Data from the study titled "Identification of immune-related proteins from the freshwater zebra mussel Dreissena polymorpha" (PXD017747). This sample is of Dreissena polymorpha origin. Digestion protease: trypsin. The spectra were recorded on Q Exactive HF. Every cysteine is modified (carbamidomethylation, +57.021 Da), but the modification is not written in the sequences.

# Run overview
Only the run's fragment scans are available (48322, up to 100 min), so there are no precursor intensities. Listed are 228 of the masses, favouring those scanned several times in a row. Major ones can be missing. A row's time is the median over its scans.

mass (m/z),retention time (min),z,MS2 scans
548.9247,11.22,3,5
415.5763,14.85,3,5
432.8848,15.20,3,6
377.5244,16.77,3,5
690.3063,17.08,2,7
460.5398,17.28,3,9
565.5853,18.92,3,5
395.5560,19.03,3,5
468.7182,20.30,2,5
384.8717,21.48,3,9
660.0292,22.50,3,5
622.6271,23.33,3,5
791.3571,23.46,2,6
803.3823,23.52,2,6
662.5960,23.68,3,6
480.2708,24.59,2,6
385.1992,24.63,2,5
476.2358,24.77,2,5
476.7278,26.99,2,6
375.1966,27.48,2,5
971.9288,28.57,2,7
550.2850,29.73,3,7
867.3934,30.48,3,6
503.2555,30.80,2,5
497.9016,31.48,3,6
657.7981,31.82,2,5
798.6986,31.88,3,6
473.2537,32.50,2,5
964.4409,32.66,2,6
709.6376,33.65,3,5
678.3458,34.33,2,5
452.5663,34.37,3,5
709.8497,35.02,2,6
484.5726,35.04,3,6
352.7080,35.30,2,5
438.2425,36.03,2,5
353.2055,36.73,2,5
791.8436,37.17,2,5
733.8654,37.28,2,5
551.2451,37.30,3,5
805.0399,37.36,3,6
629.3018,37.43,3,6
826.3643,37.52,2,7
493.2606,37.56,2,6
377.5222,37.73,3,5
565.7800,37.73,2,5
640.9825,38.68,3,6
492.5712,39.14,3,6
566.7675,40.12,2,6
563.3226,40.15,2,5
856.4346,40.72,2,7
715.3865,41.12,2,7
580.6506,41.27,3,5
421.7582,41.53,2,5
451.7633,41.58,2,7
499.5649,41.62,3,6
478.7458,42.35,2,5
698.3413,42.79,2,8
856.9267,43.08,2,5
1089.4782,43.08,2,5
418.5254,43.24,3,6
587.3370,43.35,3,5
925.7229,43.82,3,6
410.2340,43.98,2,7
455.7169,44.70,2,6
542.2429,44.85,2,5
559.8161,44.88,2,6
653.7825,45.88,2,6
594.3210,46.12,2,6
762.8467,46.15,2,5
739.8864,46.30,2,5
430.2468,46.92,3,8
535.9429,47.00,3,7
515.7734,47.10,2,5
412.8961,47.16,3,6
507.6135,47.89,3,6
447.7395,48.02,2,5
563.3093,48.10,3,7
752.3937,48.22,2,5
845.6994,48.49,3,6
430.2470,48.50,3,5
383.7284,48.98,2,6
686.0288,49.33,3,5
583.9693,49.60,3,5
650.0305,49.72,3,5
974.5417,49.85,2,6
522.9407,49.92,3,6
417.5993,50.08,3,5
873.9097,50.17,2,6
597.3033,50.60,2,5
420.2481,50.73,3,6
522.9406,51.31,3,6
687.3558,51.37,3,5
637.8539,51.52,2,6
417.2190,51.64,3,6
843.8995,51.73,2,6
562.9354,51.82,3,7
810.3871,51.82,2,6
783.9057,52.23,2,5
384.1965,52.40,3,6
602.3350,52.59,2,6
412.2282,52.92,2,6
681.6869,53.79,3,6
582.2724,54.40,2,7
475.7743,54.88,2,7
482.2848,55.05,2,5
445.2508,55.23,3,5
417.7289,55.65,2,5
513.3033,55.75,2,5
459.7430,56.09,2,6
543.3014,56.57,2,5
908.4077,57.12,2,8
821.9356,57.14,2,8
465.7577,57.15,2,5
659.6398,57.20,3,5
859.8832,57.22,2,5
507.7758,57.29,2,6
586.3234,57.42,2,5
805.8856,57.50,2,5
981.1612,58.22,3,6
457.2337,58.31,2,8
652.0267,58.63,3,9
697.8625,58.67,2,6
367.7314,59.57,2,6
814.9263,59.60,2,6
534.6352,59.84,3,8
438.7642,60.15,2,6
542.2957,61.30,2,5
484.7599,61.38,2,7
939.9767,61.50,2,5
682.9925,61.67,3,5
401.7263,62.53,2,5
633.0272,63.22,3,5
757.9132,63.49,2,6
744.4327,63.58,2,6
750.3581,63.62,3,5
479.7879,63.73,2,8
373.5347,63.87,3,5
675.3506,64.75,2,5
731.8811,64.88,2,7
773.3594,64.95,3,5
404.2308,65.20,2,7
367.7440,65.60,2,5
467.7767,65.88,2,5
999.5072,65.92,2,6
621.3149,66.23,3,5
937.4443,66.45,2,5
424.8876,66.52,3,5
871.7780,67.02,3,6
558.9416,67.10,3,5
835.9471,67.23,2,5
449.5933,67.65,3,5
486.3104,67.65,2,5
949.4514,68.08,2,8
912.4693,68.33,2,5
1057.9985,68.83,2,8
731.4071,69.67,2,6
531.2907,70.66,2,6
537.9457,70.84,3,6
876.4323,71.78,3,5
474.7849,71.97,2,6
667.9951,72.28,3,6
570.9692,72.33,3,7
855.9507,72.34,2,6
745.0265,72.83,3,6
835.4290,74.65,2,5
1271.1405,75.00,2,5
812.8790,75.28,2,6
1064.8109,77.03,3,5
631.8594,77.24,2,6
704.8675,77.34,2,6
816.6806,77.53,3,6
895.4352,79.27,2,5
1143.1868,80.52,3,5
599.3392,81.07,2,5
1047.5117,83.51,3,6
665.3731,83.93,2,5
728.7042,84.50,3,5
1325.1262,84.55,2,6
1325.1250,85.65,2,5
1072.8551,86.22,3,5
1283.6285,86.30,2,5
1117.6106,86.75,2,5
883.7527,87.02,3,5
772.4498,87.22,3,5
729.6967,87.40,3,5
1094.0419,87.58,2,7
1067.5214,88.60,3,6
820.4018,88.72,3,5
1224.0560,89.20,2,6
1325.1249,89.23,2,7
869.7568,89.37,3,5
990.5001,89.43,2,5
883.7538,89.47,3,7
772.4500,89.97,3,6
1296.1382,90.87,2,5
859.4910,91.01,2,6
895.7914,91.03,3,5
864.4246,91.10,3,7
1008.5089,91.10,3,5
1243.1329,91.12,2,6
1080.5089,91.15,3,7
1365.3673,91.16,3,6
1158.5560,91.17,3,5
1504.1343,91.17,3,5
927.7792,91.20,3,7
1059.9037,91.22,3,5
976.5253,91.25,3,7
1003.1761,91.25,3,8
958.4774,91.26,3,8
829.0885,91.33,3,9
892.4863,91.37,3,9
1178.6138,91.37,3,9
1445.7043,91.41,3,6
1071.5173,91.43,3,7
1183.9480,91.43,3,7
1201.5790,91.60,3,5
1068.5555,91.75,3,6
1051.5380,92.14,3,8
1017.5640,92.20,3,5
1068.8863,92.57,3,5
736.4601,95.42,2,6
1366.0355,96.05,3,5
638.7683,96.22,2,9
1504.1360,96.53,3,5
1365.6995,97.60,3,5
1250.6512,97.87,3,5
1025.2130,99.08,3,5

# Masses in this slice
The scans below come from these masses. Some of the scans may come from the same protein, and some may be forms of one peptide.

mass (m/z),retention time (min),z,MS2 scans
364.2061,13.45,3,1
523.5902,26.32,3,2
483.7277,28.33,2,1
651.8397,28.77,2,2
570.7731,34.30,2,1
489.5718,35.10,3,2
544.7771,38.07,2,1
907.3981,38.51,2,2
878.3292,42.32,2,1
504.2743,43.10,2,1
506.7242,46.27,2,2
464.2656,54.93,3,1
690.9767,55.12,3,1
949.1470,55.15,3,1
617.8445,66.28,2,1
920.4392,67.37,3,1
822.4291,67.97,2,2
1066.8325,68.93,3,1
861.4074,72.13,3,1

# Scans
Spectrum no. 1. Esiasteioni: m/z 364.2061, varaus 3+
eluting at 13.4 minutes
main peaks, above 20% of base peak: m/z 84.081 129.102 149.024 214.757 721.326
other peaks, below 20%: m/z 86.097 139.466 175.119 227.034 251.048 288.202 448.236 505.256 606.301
Match: KLKDTGCLR [confident]
Fragment matches: immonium K-NH3 (84.081), y6 (721.326), immonium L/I (86.097), y1 (175.119), y4 (505.256), y3 (448.236), y5 (606.301), y2 (288.202)

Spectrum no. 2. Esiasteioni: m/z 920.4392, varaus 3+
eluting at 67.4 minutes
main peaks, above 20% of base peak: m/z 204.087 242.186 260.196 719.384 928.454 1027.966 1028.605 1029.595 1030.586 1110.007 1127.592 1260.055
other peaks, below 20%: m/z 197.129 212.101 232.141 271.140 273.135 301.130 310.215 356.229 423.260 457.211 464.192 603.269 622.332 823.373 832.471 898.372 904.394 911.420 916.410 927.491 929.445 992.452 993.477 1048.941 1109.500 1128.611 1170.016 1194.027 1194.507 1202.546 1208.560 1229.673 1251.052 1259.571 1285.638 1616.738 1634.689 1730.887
Match: IKNWYAEHTSMLREDAMMEYLK [probable]
Fragment matches: b2 (242.186), y17²⁺ (1027.966), y2 (260.196), b3 (356.229), y16²⁺ (992.452), y3 (423.260), y19²⁺ (1202.546), y20²⁺ (1259.571), y20-NH3²⁺ (1251.052), y18²⁺ (1109.500), y13 (1616.738), y19-NH3²⁺ (1194.027), int(NWY) (464.192)

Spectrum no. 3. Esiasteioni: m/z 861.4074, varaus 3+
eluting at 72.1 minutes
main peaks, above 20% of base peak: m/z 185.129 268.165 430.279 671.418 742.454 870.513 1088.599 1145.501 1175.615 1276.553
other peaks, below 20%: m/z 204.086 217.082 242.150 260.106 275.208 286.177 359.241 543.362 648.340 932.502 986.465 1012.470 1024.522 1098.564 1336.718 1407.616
Match: SETQLAERDDMMSSMQAQLALAR [confident]
Fragment matches: y7 (742.454), y8 (870.513), y11 (1175.615), y6 (671.418), b11 (1276.553), int(LA) (185.129), y4 (430.279), b10 (1145.501), y10 (1088.599), y5 (543.362), b2 (217.082), int(QL) (242.150), y18²⁺ (1012.470), y3 (359.241), int(MQ) (260.106)

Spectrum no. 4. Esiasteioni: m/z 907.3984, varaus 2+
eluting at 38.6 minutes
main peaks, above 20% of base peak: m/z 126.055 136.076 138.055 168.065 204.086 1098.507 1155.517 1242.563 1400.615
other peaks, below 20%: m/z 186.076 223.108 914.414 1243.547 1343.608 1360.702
Match: YSYGTSGPSTTETSGYR [probable]
Fragment matches: immonium Y (136.076), y12 (1242.563), y11 (1155.517), y10 (1098.507), y14 (1400.615), a2 (223.108), y8 (914.414), y13 (1343.608)

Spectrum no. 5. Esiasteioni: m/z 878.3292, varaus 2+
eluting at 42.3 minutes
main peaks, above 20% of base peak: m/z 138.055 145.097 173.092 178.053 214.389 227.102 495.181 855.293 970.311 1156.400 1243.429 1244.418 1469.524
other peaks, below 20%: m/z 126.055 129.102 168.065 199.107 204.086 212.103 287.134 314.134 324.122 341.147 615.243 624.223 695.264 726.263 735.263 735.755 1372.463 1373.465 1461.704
Match: TANPESWDCAECCR [confident]
Fragment matches: y9 (1243.429), y7 (970.311), y6 (855.293), y11 (1469.524), y8 (1156.400), b2 (173.092), int(PE) (227.102), a2 (145.097), y3 (495.181), y11²⁺ (735.263), int(PE-CO) (199.107), int(PES) (314.134), y5 (695.264), y10+i (1373.465), int(NP) (212.103), y4 (624.223), b3 (287.134), y10 (1372.463), int(NPE) (341.147), y11-H2O²⁺ (726.263), int(PESWD) (615.243)

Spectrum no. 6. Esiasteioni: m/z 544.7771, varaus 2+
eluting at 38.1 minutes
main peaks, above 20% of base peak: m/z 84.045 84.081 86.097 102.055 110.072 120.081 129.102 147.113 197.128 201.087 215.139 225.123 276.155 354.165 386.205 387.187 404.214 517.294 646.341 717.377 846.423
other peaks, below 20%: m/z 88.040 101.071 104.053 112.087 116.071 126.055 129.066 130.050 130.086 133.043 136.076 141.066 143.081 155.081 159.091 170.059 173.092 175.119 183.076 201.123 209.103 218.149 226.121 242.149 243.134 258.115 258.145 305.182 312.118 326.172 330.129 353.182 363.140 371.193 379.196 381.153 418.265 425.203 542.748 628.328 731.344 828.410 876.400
Match: ELEAELQEK [confident]
Fragment matches: a2 (215.139), immonium L/I (86.097), a1 (102.055), y6 (717.377), y4 (517.294), b2-H2O (225.123), immonium E-H2O (84.045), b3-H2O (354.165), int(EA) (201.087), y5 (646.341), y7 (846.423), y1-H2O (129.102), y1 (147.113), y3-NH3 (387.187), immonium K-NH3 (84.081), y3-H2O (386.205), y3 (404.214), y2 (276.155), y2-H2O (258.145), b2 (243.134), y7-H2O (828.410), immonium Q (101.071), y1-NH3 (130.086), int(EAE-H2O) (312.118), int(LQ) (242.149), y5-H2O (628.328), int(EA-H2O) (183.076), b4-H2O (425.203), int(ELQ) (371.193), int(EAE) (330.129), int(EA-CO) (173.092), int(ELQ-H2O) (353.182)

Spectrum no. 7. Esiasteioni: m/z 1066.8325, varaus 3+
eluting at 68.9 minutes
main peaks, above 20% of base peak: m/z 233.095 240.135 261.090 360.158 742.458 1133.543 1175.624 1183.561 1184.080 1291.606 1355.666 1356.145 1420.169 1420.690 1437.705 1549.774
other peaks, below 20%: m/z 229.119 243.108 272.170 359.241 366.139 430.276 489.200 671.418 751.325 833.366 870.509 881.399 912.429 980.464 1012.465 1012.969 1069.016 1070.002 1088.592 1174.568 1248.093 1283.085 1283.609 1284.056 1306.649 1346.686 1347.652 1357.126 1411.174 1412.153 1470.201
Against scan 3, this peptide measures about 616.28 Da heavier. The peaks in common include that scan's y3, y4, y6, y7, y8, y10, y11 and y18²⁺. Shifted by that mass: that scan's b2 to 833.366 (b7 here).
Match: MEVEKSETQLAERDDMMSSMQAQLALAR [confident]
Fragment matches: b2 (261.090), y23²⁺ (1291.606), y11 (1175.624), b3 (360.158), y24²⁺ (1355.666), y13-NH3 (1420.690), a2 (233.095), y21²⁺ (1183.561), y13 (1437.705), y25²⁺ (1420.169), y7 (742.458), y22²⁺ (1248.093), y18²⁺+i (1012.969), y19²⁺ (1069.016), int(EV) (229.119), y10 (1088.592), y16²⁺ (912.429), y8 (870.509), y18²⁺ (1012.465), y12 (1306.649), b4 (489.200), y4 (430.276), y6 (671.418), y25-H2O²⁺ (1411.174), y3 (359.241), y23-NH3²⁺ (1283.085), y21-H2O²⁺ (1174.568), b7 (833.366), b15²⁺ (881.399)

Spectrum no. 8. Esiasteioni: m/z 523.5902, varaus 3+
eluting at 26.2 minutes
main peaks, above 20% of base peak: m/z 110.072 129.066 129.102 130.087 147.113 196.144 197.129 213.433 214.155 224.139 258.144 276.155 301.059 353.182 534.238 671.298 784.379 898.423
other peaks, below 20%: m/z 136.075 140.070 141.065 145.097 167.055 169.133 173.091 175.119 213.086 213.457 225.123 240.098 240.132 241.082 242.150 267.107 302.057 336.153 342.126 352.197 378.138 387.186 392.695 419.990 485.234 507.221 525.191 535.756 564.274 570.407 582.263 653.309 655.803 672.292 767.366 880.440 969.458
Match: QLQETANLHEEEK [confident]
Fragment matches: y1-H2O (129.102), immonium H (110.072), y5 (671.298), a2 (214.155), y1 (147.113), y1-NH3 (130.087), y4 (534.238), y2-H2O (258.144), y6 (784.379), b2-H2O (224.139), y2 (276.155), y7 (898.423), b3-NH3 (353.182), b2-NH3 (225.123), int(HE) (267.107), y8²⁺ (485.234), b7-H2O (767.366), y8 (969.458), y11-NH3²⁺ (655.803), b2 (242.150), int(TA-CO) (145.097), b8-H2O (880.440), y9²⁺ (535.756), y5²⁺ (336.153), int(HEEE) (525.191), int(TA) (173.091), b3-H2O (352.197), y3-H2O (387.186), y6²⁺ (392.695)

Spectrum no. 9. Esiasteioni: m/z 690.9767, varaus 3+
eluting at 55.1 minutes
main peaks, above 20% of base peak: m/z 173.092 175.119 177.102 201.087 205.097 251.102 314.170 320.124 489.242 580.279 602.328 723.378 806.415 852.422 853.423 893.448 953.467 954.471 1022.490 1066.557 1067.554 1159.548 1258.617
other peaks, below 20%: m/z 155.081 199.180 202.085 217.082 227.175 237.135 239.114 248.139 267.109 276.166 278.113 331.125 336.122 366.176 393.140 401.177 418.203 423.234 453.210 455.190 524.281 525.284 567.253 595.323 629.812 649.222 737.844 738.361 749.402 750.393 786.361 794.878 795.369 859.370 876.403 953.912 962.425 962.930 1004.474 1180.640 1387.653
Match: FGDYNSEVHESGFLANER [confident]
Fragment matches: y10 (1159.548), y8 (893.448), y9 (1022.490), b3 (320.124), b2 (205.097), y7 (806.415), y10²⁺ (580.279), y1 (175.119), a2 (177.102), y11 (1258.617), y4 (489.242), y5 (602.328), int(HE) (267.109), y17²⁺+i (962.930), y15²⁺ (876.403), int(NSE) (331.125), y3 (418.203), int(YN) (278.113), y9-H2O (1004.474), int(VH) (237.135), y14²⁺ (794.878), y13²⁺ (737.844), y17²⁺ (962.425), y14-NH3²⁺ (786.361), int(EVH) (366.176), int(DYN) (393.140), y11²⁺ (629.812), y3-NH3 (401.177), y12 (1387.653), int(HE-CO) (239.114), int(SE) (217.082), y17-NH3²⁺ (953.912), int(SEVH) (453.210), int(GDY) (336.122)

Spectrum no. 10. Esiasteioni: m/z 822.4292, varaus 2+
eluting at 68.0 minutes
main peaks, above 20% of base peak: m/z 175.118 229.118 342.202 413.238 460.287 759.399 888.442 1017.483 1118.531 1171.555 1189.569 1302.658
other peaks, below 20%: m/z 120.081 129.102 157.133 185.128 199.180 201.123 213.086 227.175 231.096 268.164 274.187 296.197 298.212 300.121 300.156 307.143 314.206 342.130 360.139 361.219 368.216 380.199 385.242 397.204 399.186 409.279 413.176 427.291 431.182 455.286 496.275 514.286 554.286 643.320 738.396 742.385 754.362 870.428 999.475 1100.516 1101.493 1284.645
Match: LDILATEEPSDVSVR [confident]
Fragment matches: y7 (759.399), y10 (1118.531), y11 (1189.569), b3 (342.202), y8 (888.442), y9 (1017.483), y4 (460.287), b2 (229.118), int(DILA) (413.238), y12 (1302.658), y11-H2O (1171.555), y1 (175.118), y3 (361.219), int(LA) (185.128), a2 (201.123), a3 (314.206), int(IL) (227.175), int(IL-CO) (199.180), int(ILA) (298.212), y12-H2O (1284.645), a4 (427.291), b4 (455.286), y9-H2O (999.475), y10-H2O (1100.516), y8-H2O (870.428), int(TE) (231.096), int(LA-CO) (157.133), int(TEE) (360.139), y12-NH3²⁺ (643.320), int(TEE-H2O) (342.130), int(TE-H2O) (213.086), b7-H2O (738.396), int(PSDV) (399.186), y2 (274.187), y7²⁺ (380.199), int(PSD) (300.121)

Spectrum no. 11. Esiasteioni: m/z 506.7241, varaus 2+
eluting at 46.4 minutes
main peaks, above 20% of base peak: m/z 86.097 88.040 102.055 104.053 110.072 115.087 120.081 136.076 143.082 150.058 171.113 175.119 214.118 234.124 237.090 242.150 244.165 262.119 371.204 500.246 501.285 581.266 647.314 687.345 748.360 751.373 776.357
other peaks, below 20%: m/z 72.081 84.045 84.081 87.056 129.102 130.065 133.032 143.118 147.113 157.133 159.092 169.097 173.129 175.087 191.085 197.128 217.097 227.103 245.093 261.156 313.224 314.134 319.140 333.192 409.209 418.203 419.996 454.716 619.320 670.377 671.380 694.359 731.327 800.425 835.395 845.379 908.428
Match: RVDEFESM [confident]
Fragment matches: immonium F (120.081), y1 (150.058), a6 (748.360), b4 (500.246), y2 (237.090), b6 (776.357), immonium D (88.040), b3 (371.204), immonium M (104.053), immonium E (102.055), b5 (647.314), immonium V (72.081), a5 (619.320), immonium E-H2O (84.045), b7-H2O (845.379)
Another precursor seems to contribute: AAALGEPAWK [z=2] - b2 (143.082), y1 (147.113), b3 (214.118), y2 (333.192), y4 (501.285), y6 (687.345), y7 (800.425)

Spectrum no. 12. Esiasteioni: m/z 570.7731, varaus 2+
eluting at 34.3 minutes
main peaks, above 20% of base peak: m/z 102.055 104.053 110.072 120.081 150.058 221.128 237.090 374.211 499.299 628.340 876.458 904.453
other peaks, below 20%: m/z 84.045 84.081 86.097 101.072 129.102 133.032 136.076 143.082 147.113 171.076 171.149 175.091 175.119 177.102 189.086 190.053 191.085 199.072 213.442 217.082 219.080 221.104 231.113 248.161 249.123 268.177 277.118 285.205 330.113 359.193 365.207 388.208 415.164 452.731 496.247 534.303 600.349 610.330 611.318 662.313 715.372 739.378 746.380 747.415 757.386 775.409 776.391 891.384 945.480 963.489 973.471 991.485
Relative to scan 11, this peptide measures about 128.10 Da heavier. Shared peaks include scan 11's y1 and y2. Moved by the same mass: that scan's b3 to 499.299 (b4 here), b4 to 628.340 (b5 here), b5 to 775.409 (b6 here), b6 to 904.453 (b7 here).
Match: KRVDEFESM [confident]
Fragment matches: y1 (150.058), immonium F (120.081), y2 (237.090), b7 (904.453), immonium M (104.053), b5 (628.340), immonium E (102.055), b4 (499.299), a7 (876.458), b6 (775.409), a6 (747.415), int(EF-CO) (249.123), immonium K-NH3 (84.081), immonium E-H2O (84.045), int(ES-CO) (189.086), b8-H2O (973.471), b6²⁺ (388.208), b5-NH3 (611.318), int(ES-H2O) (199.072), int(EF) (277.118), a8 (963.489), b2-NH3 (268.177), y2-H2O (219.080), b8 (991.485), b8²⁺ (496.247), b5-H2O (610.330), int(ES) (217.082), a5 (600.349), b7²⁺ (452.731), b2 (285.205)

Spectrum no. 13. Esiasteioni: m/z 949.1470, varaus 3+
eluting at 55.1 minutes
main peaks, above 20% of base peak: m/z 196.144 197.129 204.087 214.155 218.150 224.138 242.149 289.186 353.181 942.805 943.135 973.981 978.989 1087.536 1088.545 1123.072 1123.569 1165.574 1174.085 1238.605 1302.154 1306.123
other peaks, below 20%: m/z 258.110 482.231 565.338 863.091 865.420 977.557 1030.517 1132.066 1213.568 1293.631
Match: QLQETANLHEEEKMRLEAEYLAAK as its M+1 isotope [likely]; QLQETAN(deam)LHEEEKMRLEAEYLAAK [unlikely]
Fragment matches (top candidate): a2 (214.155), y2 (218.150), b3-NH3 (353.181), p-NH3³⁺ (943.135), y3 (289.186), y19²⁺+i (1123.569), y16²⁺ (973.981), b2-H2O (224.138), b2 (242.149), p-H2O³⁺ (942.805), y19²⁺ (1123.072), y18²⁺ (1087.536), y22²⁺ (1302.154), y17²⁺ (1030.517), b20-NH3²⁺ (1213.568), b11 (1293.631), y5 (565.338), b4-NH3 (482.231), int(QE) (258.110)

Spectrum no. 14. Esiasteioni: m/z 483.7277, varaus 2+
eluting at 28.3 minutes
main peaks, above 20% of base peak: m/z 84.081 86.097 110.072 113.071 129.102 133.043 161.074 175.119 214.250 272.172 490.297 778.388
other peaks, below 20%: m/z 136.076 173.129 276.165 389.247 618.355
Match: GMCQTLTR [confident]
Fragment matches: immonium L/I (86.097), a2 (161.074), y6 (778.388), immonium C(cam) (133.043), y4 (490.297), y1 (175.119), y2 (276.165), y3 (389.247), y5 (618.355)

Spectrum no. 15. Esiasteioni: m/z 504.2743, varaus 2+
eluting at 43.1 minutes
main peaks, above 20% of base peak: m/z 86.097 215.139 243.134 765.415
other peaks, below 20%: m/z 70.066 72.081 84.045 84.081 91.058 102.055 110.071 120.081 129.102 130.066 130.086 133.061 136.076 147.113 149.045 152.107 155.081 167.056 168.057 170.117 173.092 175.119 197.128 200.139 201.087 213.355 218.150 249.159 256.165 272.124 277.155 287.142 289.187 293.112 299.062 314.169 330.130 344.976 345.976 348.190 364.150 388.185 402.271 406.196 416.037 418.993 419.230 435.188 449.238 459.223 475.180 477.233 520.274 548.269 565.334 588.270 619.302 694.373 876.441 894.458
Match: LEAEYLAAK [confident]
Fragment matches: immonium L/I (86.097), a2 (215.139), b2 (243.134), y7 (765.415), y3 (289.187), int(AEY) (364.150), y1-H2O (129.102), immonium Y (136.076), y2 (218.150), y1 (147.113), immonium E (102.055), y4 (402.271), immonium K-NH3 (84.081), y5 (565.334), int(EA) (201.087), int(AEYL) (477.233), y6 (694.373), y8 (894.458), y1-NH3 (130.086), immonium E-H2O (84.045), int(YLA) (348.190), int(YL) (277.155), int(EYL-H2O) (388.185), int(EAE) (330.130), int(EY) (293.112), b3 (314.169), int(EYL) (406.196), int(EA-CO) (173.092), y2-H2O (200.139), int(YL-CO) (249.159), int(YLAA) (419.230), b5-H2O (588.270), y8-H2O (876.441), int(LAA) (256.165)

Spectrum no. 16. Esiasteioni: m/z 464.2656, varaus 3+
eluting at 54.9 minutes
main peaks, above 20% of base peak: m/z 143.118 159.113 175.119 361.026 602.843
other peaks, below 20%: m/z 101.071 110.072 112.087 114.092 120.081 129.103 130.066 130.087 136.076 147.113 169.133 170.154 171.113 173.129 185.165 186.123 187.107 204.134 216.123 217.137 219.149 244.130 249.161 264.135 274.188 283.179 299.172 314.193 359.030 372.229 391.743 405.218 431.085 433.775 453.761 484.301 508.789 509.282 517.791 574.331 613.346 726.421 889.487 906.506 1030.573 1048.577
Match: SVGIQYLEAVRR [confident]
Fragment matches: a2 (159.113), y10²⁺ (602.843), y1 (175.119), int(GI-CO) (143.118), immonium Y (136.076), b2 (187.107), y8²⁺ (517.791), immonium Q (101.071), y7²⁺ (453.761), int(GIQ) (299.172), int(GI) (171.113), y6-NH3 (726.421), immonium R-NH3 (112.087), y7-NH3 (889.487), y9²⁺ (574.331), y4-NH3 (484.301), b3 (244.130), y6²⁺ (372.229), y5-NH3 (613.346), y8-H2O²⁺ (508.789), y2-NH3 (314.193), y7 (906.506)

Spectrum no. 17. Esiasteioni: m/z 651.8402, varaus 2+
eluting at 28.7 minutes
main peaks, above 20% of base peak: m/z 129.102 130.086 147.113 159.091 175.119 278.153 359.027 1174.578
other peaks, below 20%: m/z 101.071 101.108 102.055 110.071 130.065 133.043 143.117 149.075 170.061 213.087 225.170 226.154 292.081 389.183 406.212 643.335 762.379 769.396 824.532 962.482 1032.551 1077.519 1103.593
Match: KPDSIEVQQMK [confident]
Fragment matches: y1-H2O (129.102), y1 (147.113), y10 (1174.578), y2 (278.153), y1-NH3 (130.086), immonium Q (101.071), a1 (101.108), y9 (1077.519), b2 (226.154), immonium E (102.055), y8 (962.482), p-NH3²⁺ (643.335), y3-NH3 (389.183), b7 (769.396), y6 (762.379), y3 (406.212)

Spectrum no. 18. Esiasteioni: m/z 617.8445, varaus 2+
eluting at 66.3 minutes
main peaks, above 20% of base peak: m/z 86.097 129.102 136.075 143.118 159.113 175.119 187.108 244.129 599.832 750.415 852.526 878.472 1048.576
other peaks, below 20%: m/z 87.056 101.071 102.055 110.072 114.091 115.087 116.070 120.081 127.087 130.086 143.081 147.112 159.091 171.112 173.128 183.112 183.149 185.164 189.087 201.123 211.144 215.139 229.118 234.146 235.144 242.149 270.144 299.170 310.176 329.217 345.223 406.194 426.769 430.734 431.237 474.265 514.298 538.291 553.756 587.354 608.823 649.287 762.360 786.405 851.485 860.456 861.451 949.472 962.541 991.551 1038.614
Relative to scan 16, the neutral mass is about 156.10 Da lighter. Recurring here: scan 16's b2, b3 and y1. Shifted by that mass: that scan's y7 to 750.415 (y6 here).
Match: SVGIQYLEAVR [confident]
Fragment matches: immonium L/I (86.097), a2 (159.113), y7 (878.472), y6 (750.415), y9 (1048.576), b3 (244.129), y1 (175.119), b2 (187.108), int(GI-CO) (143.118), immonium Y (136.075), y5 (587.354), y3 (345.223), immonium Q (101.071), y7-NH3 (861.451), y4 (474.265), int(GI) (171.112), int(IQ) (242.149), int(GIQ) (299.170), y7-H2O (860.456), immonium E (102.055), y7-H2O²⁺+i (431.237), y7-H2O²⁺ (430.734), y8 (991.551), int(YLE) (406.194)

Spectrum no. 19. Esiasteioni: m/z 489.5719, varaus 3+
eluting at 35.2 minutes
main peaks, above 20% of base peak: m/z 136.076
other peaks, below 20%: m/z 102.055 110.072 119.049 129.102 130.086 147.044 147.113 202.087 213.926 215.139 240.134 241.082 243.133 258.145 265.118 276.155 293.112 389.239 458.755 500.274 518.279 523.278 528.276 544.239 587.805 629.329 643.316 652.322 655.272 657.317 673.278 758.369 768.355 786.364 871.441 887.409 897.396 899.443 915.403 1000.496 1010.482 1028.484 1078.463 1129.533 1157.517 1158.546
Match: YEEEREIEIEK [confident]
Fragment matches: immonium Y (136.076), y1-H2O (129.102), y1-NH3 (130.086), y1 (147.113), y2-H2O (258.145), a2 (265.118), immonium E (102.055), y2 (276.155), y9²⁺ (587.805), y10²⁺ (652.322), y8²⁺ (523.278), y10-H2O²⁺ (643.316), y3 (389.239), b2 (293.112), b8 (1078.463), int(EI-CO) (215.139), y4 (518.279), y4-H2O (500.274), int(EI) (243.133), int(EREI) (528.276), int(EEER) (544.239), y7²⁺ (458.755)

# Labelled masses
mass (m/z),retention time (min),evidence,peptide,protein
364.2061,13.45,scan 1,KLKDTGCLR,N-acyl-aliphatic-L-amino acid amidohydrolase (A0A9D4GJG0)
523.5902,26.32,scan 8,QLQETANLHEEEK,FERM domain-containing protein (A0A9D4CQT9)
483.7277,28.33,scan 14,GMCQTLTR,N-acyl-aliphatic-L-amino acid amidohydrolase (A0A9D4GJG0)
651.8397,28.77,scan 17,KPDSIEVQQMK,FERM domain-containing protein (A0A9D4CQT9)
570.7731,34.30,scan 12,KRVDEFESM,FERM domain-containing protein (A0A9D4CQT9)
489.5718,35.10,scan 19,YEEEREIEIEK,FERM domain-containing protein (A0A9D4CQT9)
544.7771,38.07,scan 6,ELEAELQEK,FERM domain-containing protein (A0A9D4CQT9)
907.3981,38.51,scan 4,YSYGTSGPSTTETSGYR,Alpha-macroglobulin receptor-binding domain-containing protein (A0A9D4EEW2)
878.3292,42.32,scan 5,TANPESWDCAECCR,Alpha-macroglobulin receptor-binding domain-containing protein (A0A9D4EEW2)
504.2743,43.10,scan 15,LEAEYLAAK,FERM domain-containing protein (A0A9D4CQT9)
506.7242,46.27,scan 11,RVDEFESM,FERM domain-containing protein (A0A9D4CQT9)
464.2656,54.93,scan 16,SVGIQYLEAVRR,N-acyl-aliphatic-L-amino acid amidohydrolase (A0A9D4GJG0)
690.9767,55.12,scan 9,FGDYNSEVHESGFLANER,FERM domain-containing protein (A0A9D4CQT9)
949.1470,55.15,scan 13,QLQETANLHEEEKMRLEAEYLAAK as its M+1 isotope (uncertain),FERM domain-containing protein (A0A9D4CQT9)
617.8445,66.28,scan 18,SVGIQYLEAVR,N-acyl-aliphatic-L-amino acid amidohydrolase (A0A9D4GJG0)
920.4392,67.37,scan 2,IKNWYAEHTSMLREDAMMEYLK,FERM domain-containing protein (A0A9D4CQT9)
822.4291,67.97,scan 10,LDILATEEPSDVSVR,Alpha-macroglobulin receptor-binding domain-containing protein (A0A9D4EEW2)
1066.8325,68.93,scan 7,MEVEKSETQLAERDDMMSSMQAQLALAR,FERM domain-containing protein (A0A9D4CQT9)
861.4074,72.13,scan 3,SETQLAERDDMMSSMQAQLALAR,FERM domain-containing protein (A0A9D4CQT9)

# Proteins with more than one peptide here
- Scans 1, 14, 16 and 18: 4 peptides of N-acyl-aliphatic-L-amino acid amidohydrolase (DPMN_118099, A0A9D4GJG0). These scans cover residues 109-120, 229-237 and 302-309 of its 394 residues.
- Scans 2, 3, 6, 7, 8, 9, 11, 12, 13, 15, 17 and 19: 12 peptides of FERM domain-containing protein (DPMN_055454, A0A9D4CQT9). These scans cover residues 134-151, 172-193, 296-306, 395-446, 493-503, 513-521 and 558-566 of its 566 residues.
- Scans 4, 5 and 10: 3 peptides of Alpha-macroglobulin receptor-binding domain-containing protein (DPMN_178359, A0A9D4EEW2). These scans cover residues 27-40, 54-70 and 168-182 of its 378 residues.